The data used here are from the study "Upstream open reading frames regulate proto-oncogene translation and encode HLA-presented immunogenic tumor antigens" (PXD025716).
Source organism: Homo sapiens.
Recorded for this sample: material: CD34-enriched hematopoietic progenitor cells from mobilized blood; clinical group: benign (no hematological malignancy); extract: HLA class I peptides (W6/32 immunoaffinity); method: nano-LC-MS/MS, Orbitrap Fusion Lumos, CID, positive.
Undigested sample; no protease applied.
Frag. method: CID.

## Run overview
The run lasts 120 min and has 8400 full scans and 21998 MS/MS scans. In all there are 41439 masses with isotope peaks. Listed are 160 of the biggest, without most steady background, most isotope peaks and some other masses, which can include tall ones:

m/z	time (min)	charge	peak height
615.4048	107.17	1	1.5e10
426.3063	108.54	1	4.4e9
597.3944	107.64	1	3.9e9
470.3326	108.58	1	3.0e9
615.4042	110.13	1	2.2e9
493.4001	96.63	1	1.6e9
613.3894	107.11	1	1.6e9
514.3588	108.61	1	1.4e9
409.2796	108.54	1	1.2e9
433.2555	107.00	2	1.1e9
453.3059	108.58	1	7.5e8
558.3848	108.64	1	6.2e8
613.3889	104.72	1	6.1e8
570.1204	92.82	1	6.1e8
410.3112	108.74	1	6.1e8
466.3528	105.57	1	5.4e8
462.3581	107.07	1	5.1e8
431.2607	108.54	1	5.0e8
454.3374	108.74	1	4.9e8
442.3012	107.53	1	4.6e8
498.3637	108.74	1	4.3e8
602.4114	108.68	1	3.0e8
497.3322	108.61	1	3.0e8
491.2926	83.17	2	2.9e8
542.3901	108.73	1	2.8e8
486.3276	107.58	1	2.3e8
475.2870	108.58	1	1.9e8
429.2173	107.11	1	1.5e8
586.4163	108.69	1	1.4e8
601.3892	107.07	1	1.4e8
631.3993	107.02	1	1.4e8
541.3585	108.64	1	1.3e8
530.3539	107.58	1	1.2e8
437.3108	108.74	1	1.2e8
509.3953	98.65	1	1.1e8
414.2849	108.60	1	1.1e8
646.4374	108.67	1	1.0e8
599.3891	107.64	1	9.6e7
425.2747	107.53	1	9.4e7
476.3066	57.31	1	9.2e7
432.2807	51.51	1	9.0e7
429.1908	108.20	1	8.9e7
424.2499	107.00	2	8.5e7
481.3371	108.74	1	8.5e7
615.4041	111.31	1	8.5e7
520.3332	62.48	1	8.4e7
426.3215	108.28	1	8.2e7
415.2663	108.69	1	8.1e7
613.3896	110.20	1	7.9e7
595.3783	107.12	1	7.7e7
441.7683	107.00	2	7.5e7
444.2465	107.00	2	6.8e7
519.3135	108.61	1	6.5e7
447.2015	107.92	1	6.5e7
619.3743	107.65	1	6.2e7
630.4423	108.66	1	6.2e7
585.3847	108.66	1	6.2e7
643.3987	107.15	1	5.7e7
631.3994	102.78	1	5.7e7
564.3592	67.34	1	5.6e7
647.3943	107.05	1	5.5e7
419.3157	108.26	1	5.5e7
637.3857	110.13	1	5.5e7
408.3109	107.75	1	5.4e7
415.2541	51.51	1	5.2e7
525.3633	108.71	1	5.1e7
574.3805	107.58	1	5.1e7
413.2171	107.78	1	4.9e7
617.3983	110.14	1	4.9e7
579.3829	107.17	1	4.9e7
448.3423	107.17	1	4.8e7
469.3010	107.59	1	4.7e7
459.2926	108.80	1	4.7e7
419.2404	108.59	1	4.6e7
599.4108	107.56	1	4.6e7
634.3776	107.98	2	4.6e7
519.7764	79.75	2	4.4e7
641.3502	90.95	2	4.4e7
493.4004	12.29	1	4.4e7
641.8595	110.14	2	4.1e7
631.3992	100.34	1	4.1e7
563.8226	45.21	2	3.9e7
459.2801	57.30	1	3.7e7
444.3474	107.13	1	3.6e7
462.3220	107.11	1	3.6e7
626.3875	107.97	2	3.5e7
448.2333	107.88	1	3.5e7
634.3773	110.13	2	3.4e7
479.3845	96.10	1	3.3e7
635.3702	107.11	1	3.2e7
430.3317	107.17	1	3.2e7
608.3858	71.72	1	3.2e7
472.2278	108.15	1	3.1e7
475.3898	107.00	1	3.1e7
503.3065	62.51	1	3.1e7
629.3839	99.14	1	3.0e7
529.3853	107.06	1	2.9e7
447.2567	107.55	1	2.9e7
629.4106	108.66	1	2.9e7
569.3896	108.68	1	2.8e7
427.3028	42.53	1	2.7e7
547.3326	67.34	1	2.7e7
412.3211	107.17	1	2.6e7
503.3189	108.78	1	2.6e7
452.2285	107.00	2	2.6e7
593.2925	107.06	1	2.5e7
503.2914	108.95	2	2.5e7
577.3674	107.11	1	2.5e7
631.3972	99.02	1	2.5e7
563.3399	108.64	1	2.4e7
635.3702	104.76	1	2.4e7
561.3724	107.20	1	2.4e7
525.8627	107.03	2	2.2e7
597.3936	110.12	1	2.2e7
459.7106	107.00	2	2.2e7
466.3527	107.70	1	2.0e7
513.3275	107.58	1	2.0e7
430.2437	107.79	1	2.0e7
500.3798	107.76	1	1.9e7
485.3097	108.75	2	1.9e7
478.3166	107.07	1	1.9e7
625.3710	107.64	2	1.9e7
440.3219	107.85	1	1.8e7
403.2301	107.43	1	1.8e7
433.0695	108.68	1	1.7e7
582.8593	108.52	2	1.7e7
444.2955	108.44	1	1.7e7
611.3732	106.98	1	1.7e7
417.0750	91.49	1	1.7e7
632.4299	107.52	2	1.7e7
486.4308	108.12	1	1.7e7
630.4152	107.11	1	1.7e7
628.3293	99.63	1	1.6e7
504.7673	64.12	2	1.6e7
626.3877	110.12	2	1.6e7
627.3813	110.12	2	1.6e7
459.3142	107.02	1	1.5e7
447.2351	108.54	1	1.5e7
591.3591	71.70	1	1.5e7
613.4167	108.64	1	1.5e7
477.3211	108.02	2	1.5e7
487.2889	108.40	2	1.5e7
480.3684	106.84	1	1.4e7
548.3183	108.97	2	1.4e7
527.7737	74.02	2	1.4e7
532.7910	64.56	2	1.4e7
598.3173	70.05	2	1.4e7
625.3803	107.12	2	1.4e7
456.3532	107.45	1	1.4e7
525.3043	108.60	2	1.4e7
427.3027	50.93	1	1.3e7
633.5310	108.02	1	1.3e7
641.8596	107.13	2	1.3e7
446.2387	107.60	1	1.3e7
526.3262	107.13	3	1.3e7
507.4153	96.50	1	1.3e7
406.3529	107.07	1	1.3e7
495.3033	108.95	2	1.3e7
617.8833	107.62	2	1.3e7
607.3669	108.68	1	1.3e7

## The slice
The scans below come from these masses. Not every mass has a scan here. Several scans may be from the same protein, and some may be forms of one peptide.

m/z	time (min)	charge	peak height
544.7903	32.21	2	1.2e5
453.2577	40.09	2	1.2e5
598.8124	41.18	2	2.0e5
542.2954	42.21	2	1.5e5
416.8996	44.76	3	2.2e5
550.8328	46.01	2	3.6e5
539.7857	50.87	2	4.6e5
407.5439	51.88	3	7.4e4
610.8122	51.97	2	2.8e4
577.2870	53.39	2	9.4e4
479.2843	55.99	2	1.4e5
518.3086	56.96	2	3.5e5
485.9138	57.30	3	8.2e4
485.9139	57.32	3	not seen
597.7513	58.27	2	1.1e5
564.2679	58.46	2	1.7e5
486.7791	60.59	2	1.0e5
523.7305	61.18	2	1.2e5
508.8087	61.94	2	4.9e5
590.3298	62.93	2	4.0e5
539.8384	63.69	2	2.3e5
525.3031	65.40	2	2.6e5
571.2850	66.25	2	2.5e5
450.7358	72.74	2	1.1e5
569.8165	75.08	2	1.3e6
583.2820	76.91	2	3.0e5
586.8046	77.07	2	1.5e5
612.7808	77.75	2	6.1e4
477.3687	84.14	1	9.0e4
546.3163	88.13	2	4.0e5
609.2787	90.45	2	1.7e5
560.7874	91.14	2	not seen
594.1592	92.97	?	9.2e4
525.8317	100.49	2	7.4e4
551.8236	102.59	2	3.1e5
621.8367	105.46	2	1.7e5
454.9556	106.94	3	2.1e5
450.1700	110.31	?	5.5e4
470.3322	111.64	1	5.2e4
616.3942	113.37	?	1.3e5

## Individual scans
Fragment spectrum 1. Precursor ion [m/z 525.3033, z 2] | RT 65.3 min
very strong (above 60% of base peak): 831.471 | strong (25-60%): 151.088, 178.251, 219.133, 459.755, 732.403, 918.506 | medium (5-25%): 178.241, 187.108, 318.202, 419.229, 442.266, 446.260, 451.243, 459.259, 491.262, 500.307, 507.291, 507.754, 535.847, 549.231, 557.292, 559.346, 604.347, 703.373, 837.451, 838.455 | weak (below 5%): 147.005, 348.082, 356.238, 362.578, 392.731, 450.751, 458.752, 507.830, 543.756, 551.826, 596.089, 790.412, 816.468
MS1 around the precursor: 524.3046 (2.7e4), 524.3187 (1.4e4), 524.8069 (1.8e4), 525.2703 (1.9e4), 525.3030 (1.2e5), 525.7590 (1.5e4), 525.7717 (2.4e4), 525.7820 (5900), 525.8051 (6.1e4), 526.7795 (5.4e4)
Match: KSFQLQVSL
Match probability: 0.99
Interpreted peaks: 831.471 (b7); 732.403 (b6); 219.133 (y2); 459.755 (b8++); 918.506 (b8); 604.347 (b5); 559.346 (y5); 446.260 (y4); 318.202 (y3); 491.262 (b4); 187.108 (VS internal); 451.243 (b8-NH3++); 450.751 (b8-H2O++); 816.468 (y7-H2O)

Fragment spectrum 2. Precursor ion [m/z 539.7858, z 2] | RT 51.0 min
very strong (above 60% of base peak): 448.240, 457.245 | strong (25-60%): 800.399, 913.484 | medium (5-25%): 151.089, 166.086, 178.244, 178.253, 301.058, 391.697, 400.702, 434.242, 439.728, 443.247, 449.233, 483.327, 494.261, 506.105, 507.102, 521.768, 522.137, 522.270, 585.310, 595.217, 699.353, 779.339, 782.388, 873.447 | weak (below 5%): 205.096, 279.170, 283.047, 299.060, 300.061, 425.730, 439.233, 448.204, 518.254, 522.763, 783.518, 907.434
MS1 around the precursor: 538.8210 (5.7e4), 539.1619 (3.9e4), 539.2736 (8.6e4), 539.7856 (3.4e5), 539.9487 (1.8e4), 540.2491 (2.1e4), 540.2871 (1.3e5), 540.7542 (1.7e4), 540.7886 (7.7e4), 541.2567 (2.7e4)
Match: RSNNINTLF
Match probability: 0.99
Interpreted peaks: 457.245 (b8++); 448.240 (b8-H2O++); 913.484 (b8); 800.399 (b7); 400.702 (b7++); 585.310 (b5); 494.261 (y4); 699.353 (b6); 782.388 (b7-H2O); 166.086 (y1); 391.697 (b7-H2O++); 279.170 (y2)
Likely also present: AVKALNEM[Oxidation]W (2+), giving 205.096 (y1); 483.327 (b5); 595.217 (y4); 779.339 (y6); 873.447 (b8); 907.434 (y7)

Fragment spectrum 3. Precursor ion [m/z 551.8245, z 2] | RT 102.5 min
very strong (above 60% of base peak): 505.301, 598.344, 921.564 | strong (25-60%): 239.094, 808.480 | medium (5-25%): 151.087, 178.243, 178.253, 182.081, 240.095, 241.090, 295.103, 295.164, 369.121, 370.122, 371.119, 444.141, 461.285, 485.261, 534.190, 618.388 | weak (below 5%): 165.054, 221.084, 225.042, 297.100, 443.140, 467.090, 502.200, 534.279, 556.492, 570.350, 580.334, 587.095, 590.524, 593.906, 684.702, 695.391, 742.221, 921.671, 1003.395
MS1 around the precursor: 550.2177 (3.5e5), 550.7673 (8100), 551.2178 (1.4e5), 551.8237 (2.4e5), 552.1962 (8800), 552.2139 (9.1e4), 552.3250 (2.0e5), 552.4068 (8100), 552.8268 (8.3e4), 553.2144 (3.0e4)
Match: LLEELPILY
Match probability: 0.99
Interpreted peaks: 598.344 (b5); 505.301 (y4); 921.564 (b8); 808.480 (b7); 182.081 (y1); 295.164 (y2); 618.388 (y5); 485.261 (b4); 580.334 (b5-H2O); 695.391 (b6); 570.350 (a5)

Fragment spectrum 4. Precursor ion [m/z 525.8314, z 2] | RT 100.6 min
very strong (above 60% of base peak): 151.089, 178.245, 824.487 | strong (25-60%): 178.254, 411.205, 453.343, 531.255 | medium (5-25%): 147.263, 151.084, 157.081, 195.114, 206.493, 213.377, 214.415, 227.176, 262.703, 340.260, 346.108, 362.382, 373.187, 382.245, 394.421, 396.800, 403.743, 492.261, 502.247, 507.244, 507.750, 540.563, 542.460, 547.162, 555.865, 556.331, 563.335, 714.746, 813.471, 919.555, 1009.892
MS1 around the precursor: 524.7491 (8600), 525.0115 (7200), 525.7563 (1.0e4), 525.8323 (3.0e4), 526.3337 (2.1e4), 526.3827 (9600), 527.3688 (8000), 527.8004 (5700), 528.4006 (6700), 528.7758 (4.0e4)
Match: IIILESHII
Match probability: 0.50
Runners-up: LLSEILHLL [0.45]
More than one sequence is compatible with the scan.
Interpreted peaks under the best match: 824.487 (y7); 453.343 (b4); 919.555 (b8); 382.245 (y3); 227.176 (b2); 403.743 (b7++); 340.260 (b3)

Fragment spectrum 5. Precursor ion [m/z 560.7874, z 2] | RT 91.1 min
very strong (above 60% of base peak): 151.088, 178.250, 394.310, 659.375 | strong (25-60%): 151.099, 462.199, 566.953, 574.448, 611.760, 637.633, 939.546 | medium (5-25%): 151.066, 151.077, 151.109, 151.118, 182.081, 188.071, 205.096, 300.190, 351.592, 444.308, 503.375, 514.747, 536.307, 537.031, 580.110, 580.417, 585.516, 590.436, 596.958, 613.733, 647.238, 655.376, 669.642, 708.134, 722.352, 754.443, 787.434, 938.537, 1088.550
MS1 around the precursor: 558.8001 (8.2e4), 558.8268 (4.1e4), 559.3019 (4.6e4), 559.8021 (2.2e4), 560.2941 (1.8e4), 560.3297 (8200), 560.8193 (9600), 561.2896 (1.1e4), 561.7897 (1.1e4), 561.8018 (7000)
Match: VAVEFIQEW
Match probability: 0.95
Interpreted peaks: 659.375 (b6); 462.199 (y3); 205.096 (y1); 787.434 (b7); 722.352 (y5)

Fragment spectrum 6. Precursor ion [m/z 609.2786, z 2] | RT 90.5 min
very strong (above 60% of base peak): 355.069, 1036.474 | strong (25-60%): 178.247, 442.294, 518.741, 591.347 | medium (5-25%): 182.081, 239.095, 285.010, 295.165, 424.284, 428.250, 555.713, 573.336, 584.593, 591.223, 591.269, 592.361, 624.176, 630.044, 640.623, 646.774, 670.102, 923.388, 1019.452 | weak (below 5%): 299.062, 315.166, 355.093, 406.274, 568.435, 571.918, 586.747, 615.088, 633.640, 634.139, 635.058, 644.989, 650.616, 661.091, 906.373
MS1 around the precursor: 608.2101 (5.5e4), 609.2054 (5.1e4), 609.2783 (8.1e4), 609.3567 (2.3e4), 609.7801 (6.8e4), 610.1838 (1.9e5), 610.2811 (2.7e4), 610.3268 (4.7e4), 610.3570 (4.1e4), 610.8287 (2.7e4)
Match: NMDTFSNLLY
Match probability: 0.60
Runners-up: another sequence or form [0.40]
Interpreted peaks: 1036.474 (b9); 923.388 (b8); 1019.452 (b9-NH3); 295.165 (y2); 182.081 (y1); 428.250 (SNLL internal); 591.223 (b5-H2O); 906.373 (b8-NH3); 315.166 (SNL internal)

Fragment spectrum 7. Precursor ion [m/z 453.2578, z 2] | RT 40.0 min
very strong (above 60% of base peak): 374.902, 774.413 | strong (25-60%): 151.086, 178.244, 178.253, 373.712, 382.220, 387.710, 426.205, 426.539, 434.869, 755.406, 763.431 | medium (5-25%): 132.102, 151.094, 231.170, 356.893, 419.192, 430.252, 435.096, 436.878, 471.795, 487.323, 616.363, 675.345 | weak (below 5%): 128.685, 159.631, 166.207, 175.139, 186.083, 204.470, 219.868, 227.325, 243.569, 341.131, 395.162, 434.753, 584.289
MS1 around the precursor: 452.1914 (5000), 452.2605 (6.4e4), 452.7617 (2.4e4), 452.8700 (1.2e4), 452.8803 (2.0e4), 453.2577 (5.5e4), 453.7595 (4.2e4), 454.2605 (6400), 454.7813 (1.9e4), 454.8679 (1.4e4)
Match: AAFEKQVL
Match probability: 0.90
Interpreted peaks: 774.413 (b7); 382.220 (y6++); 387.710 (b7++); 763.431 (y6); 675.345 (b6); 616.363 (y5); 132.102 (y1); 231.170 (y2); 487.323 (y4); 419.192 (b4)

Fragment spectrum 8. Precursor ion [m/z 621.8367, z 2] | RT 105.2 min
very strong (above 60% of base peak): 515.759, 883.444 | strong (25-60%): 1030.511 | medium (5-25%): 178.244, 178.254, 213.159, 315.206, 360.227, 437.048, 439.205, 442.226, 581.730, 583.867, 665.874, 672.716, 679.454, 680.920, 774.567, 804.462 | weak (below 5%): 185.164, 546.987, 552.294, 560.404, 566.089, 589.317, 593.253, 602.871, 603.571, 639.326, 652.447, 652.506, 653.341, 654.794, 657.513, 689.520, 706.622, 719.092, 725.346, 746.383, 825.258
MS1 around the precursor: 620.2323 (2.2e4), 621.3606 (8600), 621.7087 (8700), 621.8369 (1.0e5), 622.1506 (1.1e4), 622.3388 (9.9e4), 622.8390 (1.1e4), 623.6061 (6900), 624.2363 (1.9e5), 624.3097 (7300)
Match: VLFPFSLPHW
Match probability: 0.99
Interpreted peaks: 883.444 (y7); 515.759 (y8++); 1030.511 (y8); 360.227 (b3); 439.205 (y3); 442.226 (y7++); 213.159 (b2); 804.462 (b7); 639.326 (y5); 185.164 (a2); 552.294 (y4)

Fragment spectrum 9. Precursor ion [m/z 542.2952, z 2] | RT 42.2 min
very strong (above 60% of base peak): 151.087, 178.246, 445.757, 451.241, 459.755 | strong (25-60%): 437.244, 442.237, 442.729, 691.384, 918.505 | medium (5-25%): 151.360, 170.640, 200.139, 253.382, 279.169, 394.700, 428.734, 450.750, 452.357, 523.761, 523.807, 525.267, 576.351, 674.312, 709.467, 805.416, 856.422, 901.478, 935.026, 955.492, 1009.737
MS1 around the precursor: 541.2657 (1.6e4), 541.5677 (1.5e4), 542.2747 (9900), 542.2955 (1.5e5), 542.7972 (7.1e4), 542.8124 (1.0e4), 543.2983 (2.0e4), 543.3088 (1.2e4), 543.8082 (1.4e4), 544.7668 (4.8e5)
Match: KVKGYDNLF
Match probability: 0.99
Interpreted peaks: 451.241 (b8-NH3++); 459.755 (b8++); 691.384 (b6); 918.505 (b8); 576.351 (b5); 955.492 (y8); 856.422 (y7); 901.478 (b8-NH3); 805.416 (b7); 450.750 (b8-H2O++); 394.700 (b7-NH3++); 279.169 (y2)

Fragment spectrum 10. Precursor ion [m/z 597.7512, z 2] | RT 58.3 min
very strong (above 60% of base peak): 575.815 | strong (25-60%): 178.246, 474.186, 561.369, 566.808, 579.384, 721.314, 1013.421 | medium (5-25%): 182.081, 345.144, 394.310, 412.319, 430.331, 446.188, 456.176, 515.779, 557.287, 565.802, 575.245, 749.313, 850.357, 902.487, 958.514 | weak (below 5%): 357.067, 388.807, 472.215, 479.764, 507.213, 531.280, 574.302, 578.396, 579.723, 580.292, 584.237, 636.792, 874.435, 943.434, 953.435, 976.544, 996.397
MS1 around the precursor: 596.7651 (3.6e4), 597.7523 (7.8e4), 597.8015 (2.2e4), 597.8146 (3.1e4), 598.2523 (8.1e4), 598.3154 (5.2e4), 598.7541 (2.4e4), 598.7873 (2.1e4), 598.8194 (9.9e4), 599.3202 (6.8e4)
Match: STEQFQEYY
Match probability: 0.99
Interpreted peaks: 1013.421 (b8); 721.314 (b6); 474.186 (y3); 850.357 (b7); 749.313 (y5); 345.144 (y2); 182.081 (y1); 446.188 (b4); 575.245 (b5-H2O); 456.176 (y3-H2O); 996.397 (b8-NH3); 584.237 (y4-H2O)

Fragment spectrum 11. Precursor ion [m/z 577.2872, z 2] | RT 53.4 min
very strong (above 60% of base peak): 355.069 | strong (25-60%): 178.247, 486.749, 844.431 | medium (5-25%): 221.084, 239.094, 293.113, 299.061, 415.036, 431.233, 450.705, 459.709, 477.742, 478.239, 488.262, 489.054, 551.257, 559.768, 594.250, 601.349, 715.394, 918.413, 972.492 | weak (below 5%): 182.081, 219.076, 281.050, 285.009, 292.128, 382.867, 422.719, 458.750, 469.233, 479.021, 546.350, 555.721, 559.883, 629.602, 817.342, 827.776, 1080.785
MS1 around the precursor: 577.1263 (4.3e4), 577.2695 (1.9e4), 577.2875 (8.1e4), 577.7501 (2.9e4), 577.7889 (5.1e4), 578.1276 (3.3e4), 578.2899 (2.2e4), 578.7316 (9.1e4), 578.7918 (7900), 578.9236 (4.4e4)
Match: MSLRLNEQY
Match probability: 0.99
Interpreted peaks: 486.749 (b8++); 844.431 (b7); 972.492 (b8); 478.239 (b8-NH3++); 715.394 (b6); 601.349 (b5); 477.742 (b8-H2O++); 488.262 (b4); 293.113 (y2-NH3); 292.128 (y2-H2O); 182.081 (y1); 422.719 (b7++); 219.076 (b2)

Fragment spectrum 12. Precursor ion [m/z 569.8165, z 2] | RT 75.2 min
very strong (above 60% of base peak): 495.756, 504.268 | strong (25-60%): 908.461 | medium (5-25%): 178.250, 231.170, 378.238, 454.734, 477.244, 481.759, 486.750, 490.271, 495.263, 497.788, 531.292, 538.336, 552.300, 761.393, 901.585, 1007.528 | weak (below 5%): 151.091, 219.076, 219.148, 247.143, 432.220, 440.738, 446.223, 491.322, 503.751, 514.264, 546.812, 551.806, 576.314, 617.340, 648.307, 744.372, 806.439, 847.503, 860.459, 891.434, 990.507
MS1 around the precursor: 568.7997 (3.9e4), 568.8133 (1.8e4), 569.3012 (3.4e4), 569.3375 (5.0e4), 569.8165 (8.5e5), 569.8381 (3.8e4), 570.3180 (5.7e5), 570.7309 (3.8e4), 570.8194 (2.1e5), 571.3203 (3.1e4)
Match: GSFGKGNLFVL
Match probability: 0.99
Interpreted peaks: 504.268 (b10++); 495.756 (b10-NH3++); 908.461 (b9); 495.263 (b10-H2O++); 761.393 (b8); 477.244 (b5); 231.170 (y2); 1007.528 (b10); 454.734 (b9++); 497.788 (y9++); 378.238 (y3); 247.143 (FV internal); 847.503 (y8); 891.434 (b9-NH3); 219.148 (FV-CO internal); 432.220 (GNLF internal); 648.307 (b7); 990.507 (b10-NH3); 744.372 (b8-NH3); 491.322 (y4); 446.223 (b9-NH3++)

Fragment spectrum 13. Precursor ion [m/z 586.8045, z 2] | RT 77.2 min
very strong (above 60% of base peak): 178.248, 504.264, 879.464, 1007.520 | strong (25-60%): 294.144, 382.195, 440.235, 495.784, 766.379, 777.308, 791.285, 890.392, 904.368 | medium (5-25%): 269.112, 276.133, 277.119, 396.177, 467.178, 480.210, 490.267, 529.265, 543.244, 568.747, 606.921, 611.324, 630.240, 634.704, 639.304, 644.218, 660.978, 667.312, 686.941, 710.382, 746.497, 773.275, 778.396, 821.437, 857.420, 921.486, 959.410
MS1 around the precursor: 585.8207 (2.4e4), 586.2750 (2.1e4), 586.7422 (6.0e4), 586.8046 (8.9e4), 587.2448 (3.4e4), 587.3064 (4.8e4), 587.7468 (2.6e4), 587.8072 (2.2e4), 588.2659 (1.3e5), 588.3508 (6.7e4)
Match: KLYDM[Oxidation]VLQF
Match probability: 0.99
Interpreted peaks: 879.464 (b7); 504.264 (b8++); 1007.520 (b8); 766.379 (b6); 440.235 (b7++); 294.144 (y2); 276.133 (y2-H2O); 277.119 (y2-NH3); 667.312 (b5)

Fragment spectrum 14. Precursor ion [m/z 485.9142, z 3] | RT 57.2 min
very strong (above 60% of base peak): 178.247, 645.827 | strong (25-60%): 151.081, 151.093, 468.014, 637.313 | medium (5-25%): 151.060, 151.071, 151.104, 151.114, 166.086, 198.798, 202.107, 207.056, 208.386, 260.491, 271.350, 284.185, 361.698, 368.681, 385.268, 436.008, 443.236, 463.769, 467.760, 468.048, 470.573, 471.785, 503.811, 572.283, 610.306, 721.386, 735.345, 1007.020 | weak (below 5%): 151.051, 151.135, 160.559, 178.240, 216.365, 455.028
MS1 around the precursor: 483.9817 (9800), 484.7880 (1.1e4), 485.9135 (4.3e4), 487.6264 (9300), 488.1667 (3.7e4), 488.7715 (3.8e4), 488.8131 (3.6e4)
Match: KQWEYNEKLAF
Match probability: 0.99
Interpreted peaks: 645.827 (b10++); 637.313 (b10-NH3++); 572.283 (b4); 721.386 (y6); 166.086 (y1); 735.345 (b5); 610.306 (b9++); 443.236 (b3)

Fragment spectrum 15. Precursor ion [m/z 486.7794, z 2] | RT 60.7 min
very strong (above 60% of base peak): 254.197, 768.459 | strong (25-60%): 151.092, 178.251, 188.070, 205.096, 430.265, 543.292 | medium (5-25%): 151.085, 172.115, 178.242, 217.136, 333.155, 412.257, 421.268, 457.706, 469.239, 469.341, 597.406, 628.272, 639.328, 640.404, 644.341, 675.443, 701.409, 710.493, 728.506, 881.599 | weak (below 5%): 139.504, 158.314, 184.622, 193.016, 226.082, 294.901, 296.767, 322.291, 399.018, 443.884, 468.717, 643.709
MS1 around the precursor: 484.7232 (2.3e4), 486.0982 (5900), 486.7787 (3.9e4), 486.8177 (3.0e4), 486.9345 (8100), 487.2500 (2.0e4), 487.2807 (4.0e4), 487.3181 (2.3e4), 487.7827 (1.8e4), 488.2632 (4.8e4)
Match: KSLTPLQW
Match probability: 0.99
Interpreted peaks: 768.459 (b7); 543.292 (y4); 430.265 (b4); 205.096 (y1); 333.155 (y2); 640.404 (b6); 412.257 (b4-H2O); 644.341 (y5)

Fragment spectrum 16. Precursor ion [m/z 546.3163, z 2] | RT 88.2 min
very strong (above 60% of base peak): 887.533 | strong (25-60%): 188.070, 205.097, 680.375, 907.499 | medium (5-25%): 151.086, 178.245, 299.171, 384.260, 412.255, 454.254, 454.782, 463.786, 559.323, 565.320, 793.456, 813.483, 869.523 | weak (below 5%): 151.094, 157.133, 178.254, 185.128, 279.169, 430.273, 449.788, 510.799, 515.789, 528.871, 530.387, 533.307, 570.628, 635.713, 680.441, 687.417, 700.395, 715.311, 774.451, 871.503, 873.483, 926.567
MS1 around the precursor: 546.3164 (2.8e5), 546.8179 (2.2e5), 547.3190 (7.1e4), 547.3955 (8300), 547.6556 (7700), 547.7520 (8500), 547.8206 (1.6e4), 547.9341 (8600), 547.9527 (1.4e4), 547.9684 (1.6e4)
Match: ALNLFKSIW
Match probability: 0.99
Interpreted peaks: 887.533 (b8); 680.375 (y5); 205.097 (y1); 907.499 (y7); 412.255 (b4); 869.523 (b8-H2O); 299.171 (b3); 793.456 (y6); 384.260 (a4); 454.254 (y7++); 559.323 (b5); 774.451 (b7); 185.128 (b2); 687.417 (b6); 533.307 (y4); 510.799 (y8++); 157.133 (a2)

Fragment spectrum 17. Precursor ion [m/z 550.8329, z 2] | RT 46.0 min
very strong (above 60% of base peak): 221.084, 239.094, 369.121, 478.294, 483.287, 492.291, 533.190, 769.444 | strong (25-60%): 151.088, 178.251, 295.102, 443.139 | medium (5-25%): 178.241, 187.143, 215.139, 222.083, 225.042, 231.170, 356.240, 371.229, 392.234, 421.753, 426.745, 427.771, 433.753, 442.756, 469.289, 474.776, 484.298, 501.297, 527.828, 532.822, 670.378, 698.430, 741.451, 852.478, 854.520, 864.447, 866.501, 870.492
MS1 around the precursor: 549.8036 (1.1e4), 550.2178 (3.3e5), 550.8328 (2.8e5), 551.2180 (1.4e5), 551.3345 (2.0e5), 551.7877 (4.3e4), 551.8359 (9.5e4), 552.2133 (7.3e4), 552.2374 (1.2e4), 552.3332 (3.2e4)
Match: RAKQWVTLV
Match probability: 0.99
Interpreted peaks: 769.444 (b6); 492.291 (b8++); 483.287 (b8-H2O++); 426.745 (b7-H2O++); 484.298 (b4); 670.378 (b5); 231.170 (y2); 870.492 (b7); 356.240 (b3); 741.451 (a6); 852.478 (b7-H2O)

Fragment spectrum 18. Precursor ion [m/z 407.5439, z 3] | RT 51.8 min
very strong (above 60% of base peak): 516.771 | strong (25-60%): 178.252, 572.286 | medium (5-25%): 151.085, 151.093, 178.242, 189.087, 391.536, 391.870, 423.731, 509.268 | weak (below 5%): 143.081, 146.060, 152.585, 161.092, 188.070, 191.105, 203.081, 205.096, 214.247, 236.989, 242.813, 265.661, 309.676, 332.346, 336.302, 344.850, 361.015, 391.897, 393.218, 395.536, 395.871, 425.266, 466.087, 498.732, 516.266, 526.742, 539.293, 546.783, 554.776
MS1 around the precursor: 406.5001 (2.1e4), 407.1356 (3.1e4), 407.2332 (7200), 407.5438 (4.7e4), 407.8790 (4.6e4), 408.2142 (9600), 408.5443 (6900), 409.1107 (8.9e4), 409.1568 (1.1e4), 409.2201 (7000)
Match: STWIDRTRW
Match probability: 0.99
Interpreted peaks: 516.771 (y7++); 423.731 (y6++); 189.087 (b2); 205.096 (y1); 309.676 (y4++); 344.850 (y7+++); 161.092 (a2)

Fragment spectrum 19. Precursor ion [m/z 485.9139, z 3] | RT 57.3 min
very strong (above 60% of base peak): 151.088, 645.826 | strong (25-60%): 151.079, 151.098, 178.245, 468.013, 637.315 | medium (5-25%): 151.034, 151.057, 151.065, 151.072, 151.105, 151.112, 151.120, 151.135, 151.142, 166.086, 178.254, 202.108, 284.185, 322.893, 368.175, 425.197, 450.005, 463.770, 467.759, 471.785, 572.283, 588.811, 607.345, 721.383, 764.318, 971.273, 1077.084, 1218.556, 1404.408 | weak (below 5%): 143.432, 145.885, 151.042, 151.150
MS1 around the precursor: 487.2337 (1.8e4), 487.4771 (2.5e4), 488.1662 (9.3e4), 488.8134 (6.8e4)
The same precursor as scan 14 and at about the same time. Recurring here: scan 14's b4, b10++, y1 and y6.
Match: KQWEYNEKLAF
Match probability: 0.90
Interpreted peaks: 645.826 (b10++); 637.315 (b10-NH3++); 607.345 (y5); 572.283 (b4); 166.086 (y1); 721.383 (y6); 425.197 (b6++); 368.175 (b5++)

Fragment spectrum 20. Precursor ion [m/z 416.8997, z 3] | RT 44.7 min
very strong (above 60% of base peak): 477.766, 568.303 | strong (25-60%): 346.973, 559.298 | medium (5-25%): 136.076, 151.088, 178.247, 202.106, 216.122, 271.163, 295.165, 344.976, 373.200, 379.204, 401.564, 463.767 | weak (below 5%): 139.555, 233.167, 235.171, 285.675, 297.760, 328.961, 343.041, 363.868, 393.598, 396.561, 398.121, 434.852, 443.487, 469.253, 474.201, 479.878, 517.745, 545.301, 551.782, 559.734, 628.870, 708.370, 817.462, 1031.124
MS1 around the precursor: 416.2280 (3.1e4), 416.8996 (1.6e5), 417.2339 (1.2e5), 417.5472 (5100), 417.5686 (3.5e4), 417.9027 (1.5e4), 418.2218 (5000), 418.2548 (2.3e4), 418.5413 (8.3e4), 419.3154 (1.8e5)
Match: IRRDYLHYI
Match probability: 0.99
Interpreted peaks: 477.766 (b7++); 568.303 (y8++); 559.298 (b8++); 271.163 (b4++); 379.204 (y8+++); 295.165 (y2); 136.076 (immonium Y); 545.301 (y4); 708.370 (y5); 469.253 (b7-NH3++); 817.462 (b6)

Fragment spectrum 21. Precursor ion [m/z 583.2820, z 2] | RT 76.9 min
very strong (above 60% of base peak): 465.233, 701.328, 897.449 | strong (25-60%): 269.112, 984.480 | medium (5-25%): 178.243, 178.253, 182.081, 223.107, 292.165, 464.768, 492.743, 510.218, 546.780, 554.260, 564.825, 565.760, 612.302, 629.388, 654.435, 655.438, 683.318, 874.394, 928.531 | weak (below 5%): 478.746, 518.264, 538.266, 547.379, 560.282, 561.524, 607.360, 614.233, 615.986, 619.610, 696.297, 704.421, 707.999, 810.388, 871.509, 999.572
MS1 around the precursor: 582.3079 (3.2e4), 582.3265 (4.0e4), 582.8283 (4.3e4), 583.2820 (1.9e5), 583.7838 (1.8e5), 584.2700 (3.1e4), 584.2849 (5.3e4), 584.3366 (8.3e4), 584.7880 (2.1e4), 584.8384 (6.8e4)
Match: YKFDFPVSY
Match probability: 0.99
Interpreted peaks: 701.328 (b5); 465.233 (y4); 897.449 (b7); 984.480 (b8); 269.112 (y2); 874.394 (y7); 612.302 (y5); 554.260 (b4); 492.743 (b8++); 182.081 (y1); 292.165 (b2); 683.318 (b5-H2O); 538.266 (KFDF internal)

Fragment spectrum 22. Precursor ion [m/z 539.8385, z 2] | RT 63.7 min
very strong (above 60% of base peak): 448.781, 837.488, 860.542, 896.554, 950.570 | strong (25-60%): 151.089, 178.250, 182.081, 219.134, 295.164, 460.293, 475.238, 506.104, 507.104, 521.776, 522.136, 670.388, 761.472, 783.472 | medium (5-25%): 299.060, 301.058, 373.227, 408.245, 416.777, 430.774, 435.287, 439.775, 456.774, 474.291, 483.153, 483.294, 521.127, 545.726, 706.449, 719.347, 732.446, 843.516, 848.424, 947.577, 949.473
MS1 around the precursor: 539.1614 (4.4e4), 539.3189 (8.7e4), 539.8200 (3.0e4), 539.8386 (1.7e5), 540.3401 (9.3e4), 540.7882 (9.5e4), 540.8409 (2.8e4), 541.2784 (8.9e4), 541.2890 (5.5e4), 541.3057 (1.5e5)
Match: KIMKFIVSI
Match probability: 0.99
Interpreted peaks: 860.542 (b7); 950.570 (y8); 837.488 (y7); 219.134 (y2); 761.472 (b6); 843.516 (b7-NH3); 474.291 (b8++); 373.227 (b3); 706.449 (y6); 430.774 (b7++); 947.577 (b8)

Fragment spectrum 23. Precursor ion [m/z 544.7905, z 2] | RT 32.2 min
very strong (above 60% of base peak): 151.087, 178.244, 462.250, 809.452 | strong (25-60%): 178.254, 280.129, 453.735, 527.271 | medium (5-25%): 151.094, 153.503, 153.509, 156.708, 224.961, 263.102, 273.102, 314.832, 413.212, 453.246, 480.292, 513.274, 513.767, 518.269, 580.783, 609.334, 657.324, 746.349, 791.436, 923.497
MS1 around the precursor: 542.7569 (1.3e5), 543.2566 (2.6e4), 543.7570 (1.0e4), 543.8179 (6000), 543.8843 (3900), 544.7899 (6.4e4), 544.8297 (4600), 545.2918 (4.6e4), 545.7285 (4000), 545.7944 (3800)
Match: KTLHETVNF
Match probability: 0.99
Interpreted peaks: 462.250 (b8++); 809.452 (b7); 453.735 (b8-NH3++); 280.129 (y2); 609.334 (b5); 746.349 (y6); 791.436 (b7-H2O); 480.292 (b4); 453.246 (b8-H2O++); 263.102 (y2-NH3); 923.497 (b8)

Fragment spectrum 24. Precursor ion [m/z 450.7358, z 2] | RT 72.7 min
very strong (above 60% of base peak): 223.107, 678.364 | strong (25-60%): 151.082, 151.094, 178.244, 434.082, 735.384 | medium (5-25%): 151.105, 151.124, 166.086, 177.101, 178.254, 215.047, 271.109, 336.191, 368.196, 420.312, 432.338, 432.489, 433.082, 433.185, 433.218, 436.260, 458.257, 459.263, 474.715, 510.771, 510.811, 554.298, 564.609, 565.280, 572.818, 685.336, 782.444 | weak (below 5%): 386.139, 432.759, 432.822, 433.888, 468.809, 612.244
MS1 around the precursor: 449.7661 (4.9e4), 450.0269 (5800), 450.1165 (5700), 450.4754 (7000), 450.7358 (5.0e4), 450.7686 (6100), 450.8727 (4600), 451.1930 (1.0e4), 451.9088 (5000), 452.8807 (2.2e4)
Match: KSMFAIGF
Match probability: 0.90
Interpreted peaks: 678.364 (b6); 223.107 (y2); 735.384 (b7); 565.280 (b5); 336.191 (y3); 166.086 (y1); 368.196 (b7++); 685.336 (y6); 554.298 (y5)

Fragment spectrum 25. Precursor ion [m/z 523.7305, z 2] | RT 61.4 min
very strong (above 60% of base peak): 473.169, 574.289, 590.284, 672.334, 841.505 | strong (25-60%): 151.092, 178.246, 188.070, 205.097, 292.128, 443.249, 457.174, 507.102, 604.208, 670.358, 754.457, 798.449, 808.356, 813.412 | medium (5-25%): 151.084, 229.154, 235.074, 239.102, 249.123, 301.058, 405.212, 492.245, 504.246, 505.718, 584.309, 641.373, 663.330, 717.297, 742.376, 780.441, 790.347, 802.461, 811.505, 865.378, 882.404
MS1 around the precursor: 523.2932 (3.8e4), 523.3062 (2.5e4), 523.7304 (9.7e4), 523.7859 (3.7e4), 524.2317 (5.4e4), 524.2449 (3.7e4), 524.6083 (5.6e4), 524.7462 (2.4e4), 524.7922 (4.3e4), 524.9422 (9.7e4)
Match: VTEIMSM[Oxidation]GY
Match probability: 0.75
Runners-up: VTEIM[Oxidation]SMGY [0.25]
Same sequence; the site is what is uncertain.
Interpreted peaks under the best match: 574.289 (b5); 473.169 (y4); 604.208 (y5); 808.356 (b7); 443.249 (b4); 239.102 (y2); 865.378 (b8); 717.297 (y6); 790.347 (b7-H2O)

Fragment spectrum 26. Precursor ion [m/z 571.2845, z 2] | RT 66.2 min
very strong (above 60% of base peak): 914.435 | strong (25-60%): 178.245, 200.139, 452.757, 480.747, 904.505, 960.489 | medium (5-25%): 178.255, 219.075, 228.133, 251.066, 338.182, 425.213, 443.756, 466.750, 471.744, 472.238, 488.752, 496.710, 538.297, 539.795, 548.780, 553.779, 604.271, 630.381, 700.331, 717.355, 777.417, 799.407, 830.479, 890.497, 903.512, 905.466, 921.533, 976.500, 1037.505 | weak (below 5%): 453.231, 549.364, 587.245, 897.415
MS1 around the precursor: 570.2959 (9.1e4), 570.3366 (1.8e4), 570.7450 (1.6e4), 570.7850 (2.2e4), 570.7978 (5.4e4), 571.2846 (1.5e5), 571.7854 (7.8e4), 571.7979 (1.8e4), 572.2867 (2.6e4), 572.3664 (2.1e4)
Match: NIDNFLSRY
Match probability: 0.99
Interpreted peaks: 914.435 (y7); 480.747 (b8++); 960.489 (b8); 200.139 (a2); 425.213 (y3); 538.297 (y4); 604.271 (b5); 472.238 (b8-NH3++); 799.407 (y6); 717.355 (b6); 228.133 (b2); 338.182 (y2); 700.331 (b6-NH3); 471.744 (b8-H2O++); 897.415 (y7-NH3); 587.245 (b5-NH3)

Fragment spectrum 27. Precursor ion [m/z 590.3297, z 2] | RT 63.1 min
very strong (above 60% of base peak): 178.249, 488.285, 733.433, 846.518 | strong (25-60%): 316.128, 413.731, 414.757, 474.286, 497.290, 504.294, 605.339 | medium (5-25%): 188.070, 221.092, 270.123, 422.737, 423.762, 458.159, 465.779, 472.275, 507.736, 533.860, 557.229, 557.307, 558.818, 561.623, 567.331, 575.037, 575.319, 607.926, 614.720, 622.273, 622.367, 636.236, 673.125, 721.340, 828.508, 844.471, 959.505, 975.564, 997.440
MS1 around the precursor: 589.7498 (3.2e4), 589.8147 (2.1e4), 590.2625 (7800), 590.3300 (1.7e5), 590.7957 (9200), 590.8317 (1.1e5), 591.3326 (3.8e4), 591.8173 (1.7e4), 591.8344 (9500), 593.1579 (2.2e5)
Match: RSFLTKLEW
Match probability: 0.99
Interpreted peaks: 488.285 (b8++); 846.518 (b7); 733.433 (b6); 414.757 (b7-H2O++); 316.128 (y2-H2O); 605.339 (b5); 504.294 (b4); 975.564 (b8); 828.508 (b7-H2O); 423.762 (b7++); 575.319 (y4); 472.275 (TKLE internal); 557.307 (y4-H2O)

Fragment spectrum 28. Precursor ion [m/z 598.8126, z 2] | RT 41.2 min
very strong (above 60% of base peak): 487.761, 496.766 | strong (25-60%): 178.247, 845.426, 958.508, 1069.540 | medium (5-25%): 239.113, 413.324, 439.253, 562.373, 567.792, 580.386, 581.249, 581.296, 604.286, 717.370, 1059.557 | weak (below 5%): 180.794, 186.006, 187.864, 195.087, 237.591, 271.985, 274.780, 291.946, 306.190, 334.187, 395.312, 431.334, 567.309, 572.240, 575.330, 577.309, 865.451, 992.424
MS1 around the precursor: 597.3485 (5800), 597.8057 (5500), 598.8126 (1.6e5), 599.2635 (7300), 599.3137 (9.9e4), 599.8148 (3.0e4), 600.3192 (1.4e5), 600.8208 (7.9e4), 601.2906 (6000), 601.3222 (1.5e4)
Match: HTIQIRQDW
Match probability: 0.99
Interpreted peaks: 487.761 (b8-H2O++); 496.766 (b8++); 958.508 (y7); 845.426 (y6); 1059.557 (y8); 239.113 (b2); 717.370 (y5); 439.253 (b7++); 604.286 (y4); 575.330 (b5-H2O); 334.187 (b3-H2O)

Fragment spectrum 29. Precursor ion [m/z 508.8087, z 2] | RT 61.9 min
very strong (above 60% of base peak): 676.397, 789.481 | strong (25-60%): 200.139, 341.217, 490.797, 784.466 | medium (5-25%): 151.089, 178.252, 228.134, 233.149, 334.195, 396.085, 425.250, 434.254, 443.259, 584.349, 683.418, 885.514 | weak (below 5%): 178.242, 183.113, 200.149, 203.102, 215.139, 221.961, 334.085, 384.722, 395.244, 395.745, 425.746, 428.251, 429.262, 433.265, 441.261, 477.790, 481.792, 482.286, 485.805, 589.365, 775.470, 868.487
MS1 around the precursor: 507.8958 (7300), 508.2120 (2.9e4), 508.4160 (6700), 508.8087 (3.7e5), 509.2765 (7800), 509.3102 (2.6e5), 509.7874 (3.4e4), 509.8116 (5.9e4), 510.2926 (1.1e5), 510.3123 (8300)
Match: QVLSRLSTL
Match probability: 0.99
Interpreted peaks: 789.481 (y7); 676.397 (y6); 784.466 (b7); 341.217 (b3); 200.139 (a2); 228.134 (b2); 233.149 (y2); 443.259 (b8++); 434.254 (b8-H2O++); 885.514 (b8); 584.349 (b5); 589.365 (y5); 433.265 (y4); 395.244 (y7++); 868.487 (b8-NH3); 428.251 (b4); 215.139 (y2-H2O)

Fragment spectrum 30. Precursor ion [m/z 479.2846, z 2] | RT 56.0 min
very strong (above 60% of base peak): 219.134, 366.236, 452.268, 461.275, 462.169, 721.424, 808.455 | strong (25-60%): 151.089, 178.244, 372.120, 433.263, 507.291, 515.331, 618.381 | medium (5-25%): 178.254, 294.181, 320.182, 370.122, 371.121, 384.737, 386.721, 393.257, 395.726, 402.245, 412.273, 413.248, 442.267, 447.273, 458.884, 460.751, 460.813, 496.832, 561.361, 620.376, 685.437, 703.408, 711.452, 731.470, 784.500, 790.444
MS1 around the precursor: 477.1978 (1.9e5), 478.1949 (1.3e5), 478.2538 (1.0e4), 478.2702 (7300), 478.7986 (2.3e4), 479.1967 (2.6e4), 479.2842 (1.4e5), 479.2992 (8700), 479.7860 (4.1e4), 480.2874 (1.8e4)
Match: EPLGKLTSL
Match probability: 0.99
Interpreted peaks: 721.424 (b7-H2O); 808.455 (b8-H2O); 366.236 (y7++); 219.134 (y2); 618.381 (y6); 433.263 (y4); 507.291 (b5-H2O); 620.376 (b6-H2O); 731.470 (y7); 320.182 (y3); 561.361 (y5)

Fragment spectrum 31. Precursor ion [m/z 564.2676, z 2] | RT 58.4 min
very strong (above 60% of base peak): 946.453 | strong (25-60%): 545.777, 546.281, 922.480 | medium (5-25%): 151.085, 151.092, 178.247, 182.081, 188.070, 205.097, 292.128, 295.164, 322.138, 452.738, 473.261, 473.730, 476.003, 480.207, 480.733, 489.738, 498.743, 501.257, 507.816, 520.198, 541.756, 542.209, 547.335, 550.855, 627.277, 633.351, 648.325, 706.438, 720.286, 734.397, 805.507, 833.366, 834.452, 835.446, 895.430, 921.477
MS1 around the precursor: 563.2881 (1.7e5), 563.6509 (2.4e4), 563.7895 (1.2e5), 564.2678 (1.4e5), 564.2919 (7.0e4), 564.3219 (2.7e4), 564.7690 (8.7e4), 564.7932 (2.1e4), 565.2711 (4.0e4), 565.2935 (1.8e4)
Match: RTGWFPSNY
Match probability: 0.90
Interpreted peaks: 946.453 (b8); 182.081 (y1); 648.325 (b5); 480.207 (y4); 473.730 (b8++); 501.257 (b4); 473.261 (a4); 627.277 (y5)

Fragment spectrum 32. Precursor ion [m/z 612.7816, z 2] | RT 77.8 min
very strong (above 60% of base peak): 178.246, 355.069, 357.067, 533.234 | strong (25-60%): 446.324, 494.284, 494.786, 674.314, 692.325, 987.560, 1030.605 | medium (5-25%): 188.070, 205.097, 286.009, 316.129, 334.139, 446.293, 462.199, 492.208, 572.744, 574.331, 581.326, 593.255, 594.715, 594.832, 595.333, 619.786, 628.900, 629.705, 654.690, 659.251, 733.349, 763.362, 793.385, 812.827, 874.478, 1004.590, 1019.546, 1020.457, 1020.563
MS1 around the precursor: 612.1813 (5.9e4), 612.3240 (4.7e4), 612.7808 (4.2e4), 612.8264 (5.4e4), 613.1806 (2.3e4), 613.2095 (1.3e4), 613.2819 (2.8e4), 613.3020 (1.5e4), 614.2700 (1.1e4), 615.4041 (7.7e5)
Match: NTFETVAQEW
Match probability: 0.99
Interpreted peaks: 533.234 (y4); 692.325 (b6); 674.314 (b6-H2O); 733.349 (y6); 593.255 (b5); 1020.457 (b9); 462.199 (y3); 763.362 (b7); 492.208 (b4); 205.097 (y1); 316.129 (y2-H2O); 334.139 (y2)

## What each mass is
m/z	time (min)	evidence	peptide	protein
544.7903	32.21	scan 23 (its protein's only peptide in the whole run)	KTLHETVNF	ZMYM2 (rests on one peptide)
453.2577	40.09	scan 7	AAFEKQVL	RRBP1
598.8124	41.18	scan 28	HTIQIRQDW	METTL21A
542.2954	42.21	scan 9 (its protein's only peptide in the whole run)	KVKGYDNLF	GET3 (rests on one peptide)
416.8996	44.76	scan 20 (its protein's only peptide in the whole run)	IRRDYLHYI	RPS11 (rests on one peptide)
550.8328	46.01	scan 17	RAKQWVTLV	IQGAP2
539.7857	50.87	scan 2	RSNNINTLF	BBS2
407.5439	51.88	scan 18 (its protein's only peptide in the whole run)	STWIDRTRW	ADCY3 (rests on one peptide)
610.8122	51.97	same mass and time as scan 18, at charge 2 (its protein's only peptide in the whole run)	STWIDRTRW	ADCY3 (rests on one peptide)
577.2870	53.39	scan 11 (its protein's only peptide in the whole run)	MSLRLNEQY	CAPRIN1 (rests on one peptide)
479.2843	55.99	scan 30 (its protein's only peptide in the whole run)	EPLGKLTSL	RIF1 (rests on one peptide)
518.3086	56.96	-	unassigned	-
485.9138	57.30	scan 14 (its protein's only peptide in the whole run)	KQWEYNEKLAF	MED12L (rests on one peptide)
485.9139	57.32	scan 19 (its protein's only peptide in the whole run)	KQWEYNEKLAF	MED12L (rests on one peptide)
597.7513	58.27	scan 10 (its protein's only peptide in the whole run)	STEQFQEYY	WDR47 (rests on one peptide)
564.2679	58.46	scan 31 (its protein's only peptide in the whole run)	RTGWFPSNY	ARHGEF6 (or a close relative) (rests on one peptide)
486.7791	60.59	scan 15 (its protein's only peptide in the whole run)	KSLTPLQW	SLAIN1 (rests on one peptide)
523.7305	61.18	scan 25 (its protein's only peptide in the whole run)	VTEIMSM[Oxidation]GY (site uncertain)	RAD23B (rests on one peptide)
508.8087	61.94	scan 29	QVLSRLSTL	ZNF333
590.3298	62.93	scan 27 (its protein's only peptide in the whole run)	RSFLTKLEW	PRPF38B (rests on one peptide)
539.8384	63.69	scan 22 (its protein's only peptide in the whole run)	KIMKFIVSI	RPP40 (rests on one peptide)
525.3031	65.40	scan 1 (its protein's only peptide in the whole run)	KSFQLQVSL	ZNF746 (rests on one peptide)
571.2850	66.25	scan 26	NIDNFLSRY	ROCK1
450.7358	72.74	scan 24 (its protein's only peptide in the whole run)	KSMFAIGF	TMCO1 (rests on one peptide)
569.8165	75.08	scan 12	GSFGKGNLFVL	UTP20
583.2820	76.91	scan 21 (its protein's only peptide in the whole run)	YKFDFPVSY	SMPD4 (rests on one peptide)
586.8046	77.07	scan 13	KLYDM[Oxidation]VLQF	NELFB
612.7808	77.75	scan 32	NTFETVAQEW	SETX
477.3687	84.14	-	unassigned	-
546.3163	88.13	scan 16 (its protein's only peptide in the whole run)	ALNLFKSIW	GNAS (rests on one peptide)
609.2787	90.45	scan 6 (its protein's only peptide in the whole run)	NMDTFSNLLY (uncertain)	CDC23, if the peptide is right (rests on one peptide)
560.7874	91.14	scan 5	VAVEFIQEW	ZNF333
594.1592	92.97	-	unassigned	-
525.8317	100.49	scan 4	IIILESHII (uncertain)	SETX, if the peptide is right
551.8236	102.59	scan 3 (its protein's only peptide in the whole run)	LLEELPILY	BIN2 (rests on one peptide)
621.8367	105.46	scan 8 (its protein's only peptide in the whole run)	VLFPFSLPHW	SH2B3 (rests on one peptide)
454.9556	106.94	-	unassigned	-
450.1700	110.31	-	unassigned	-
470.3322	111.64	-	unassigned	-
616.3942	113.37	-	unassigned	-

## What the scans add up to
- Scans 5 and 29: 2 peptides of Zinc finger protein 333 (ZNF333, Q96JL9). These scans cover residues 9-17 and 541-549 of its 665 residues.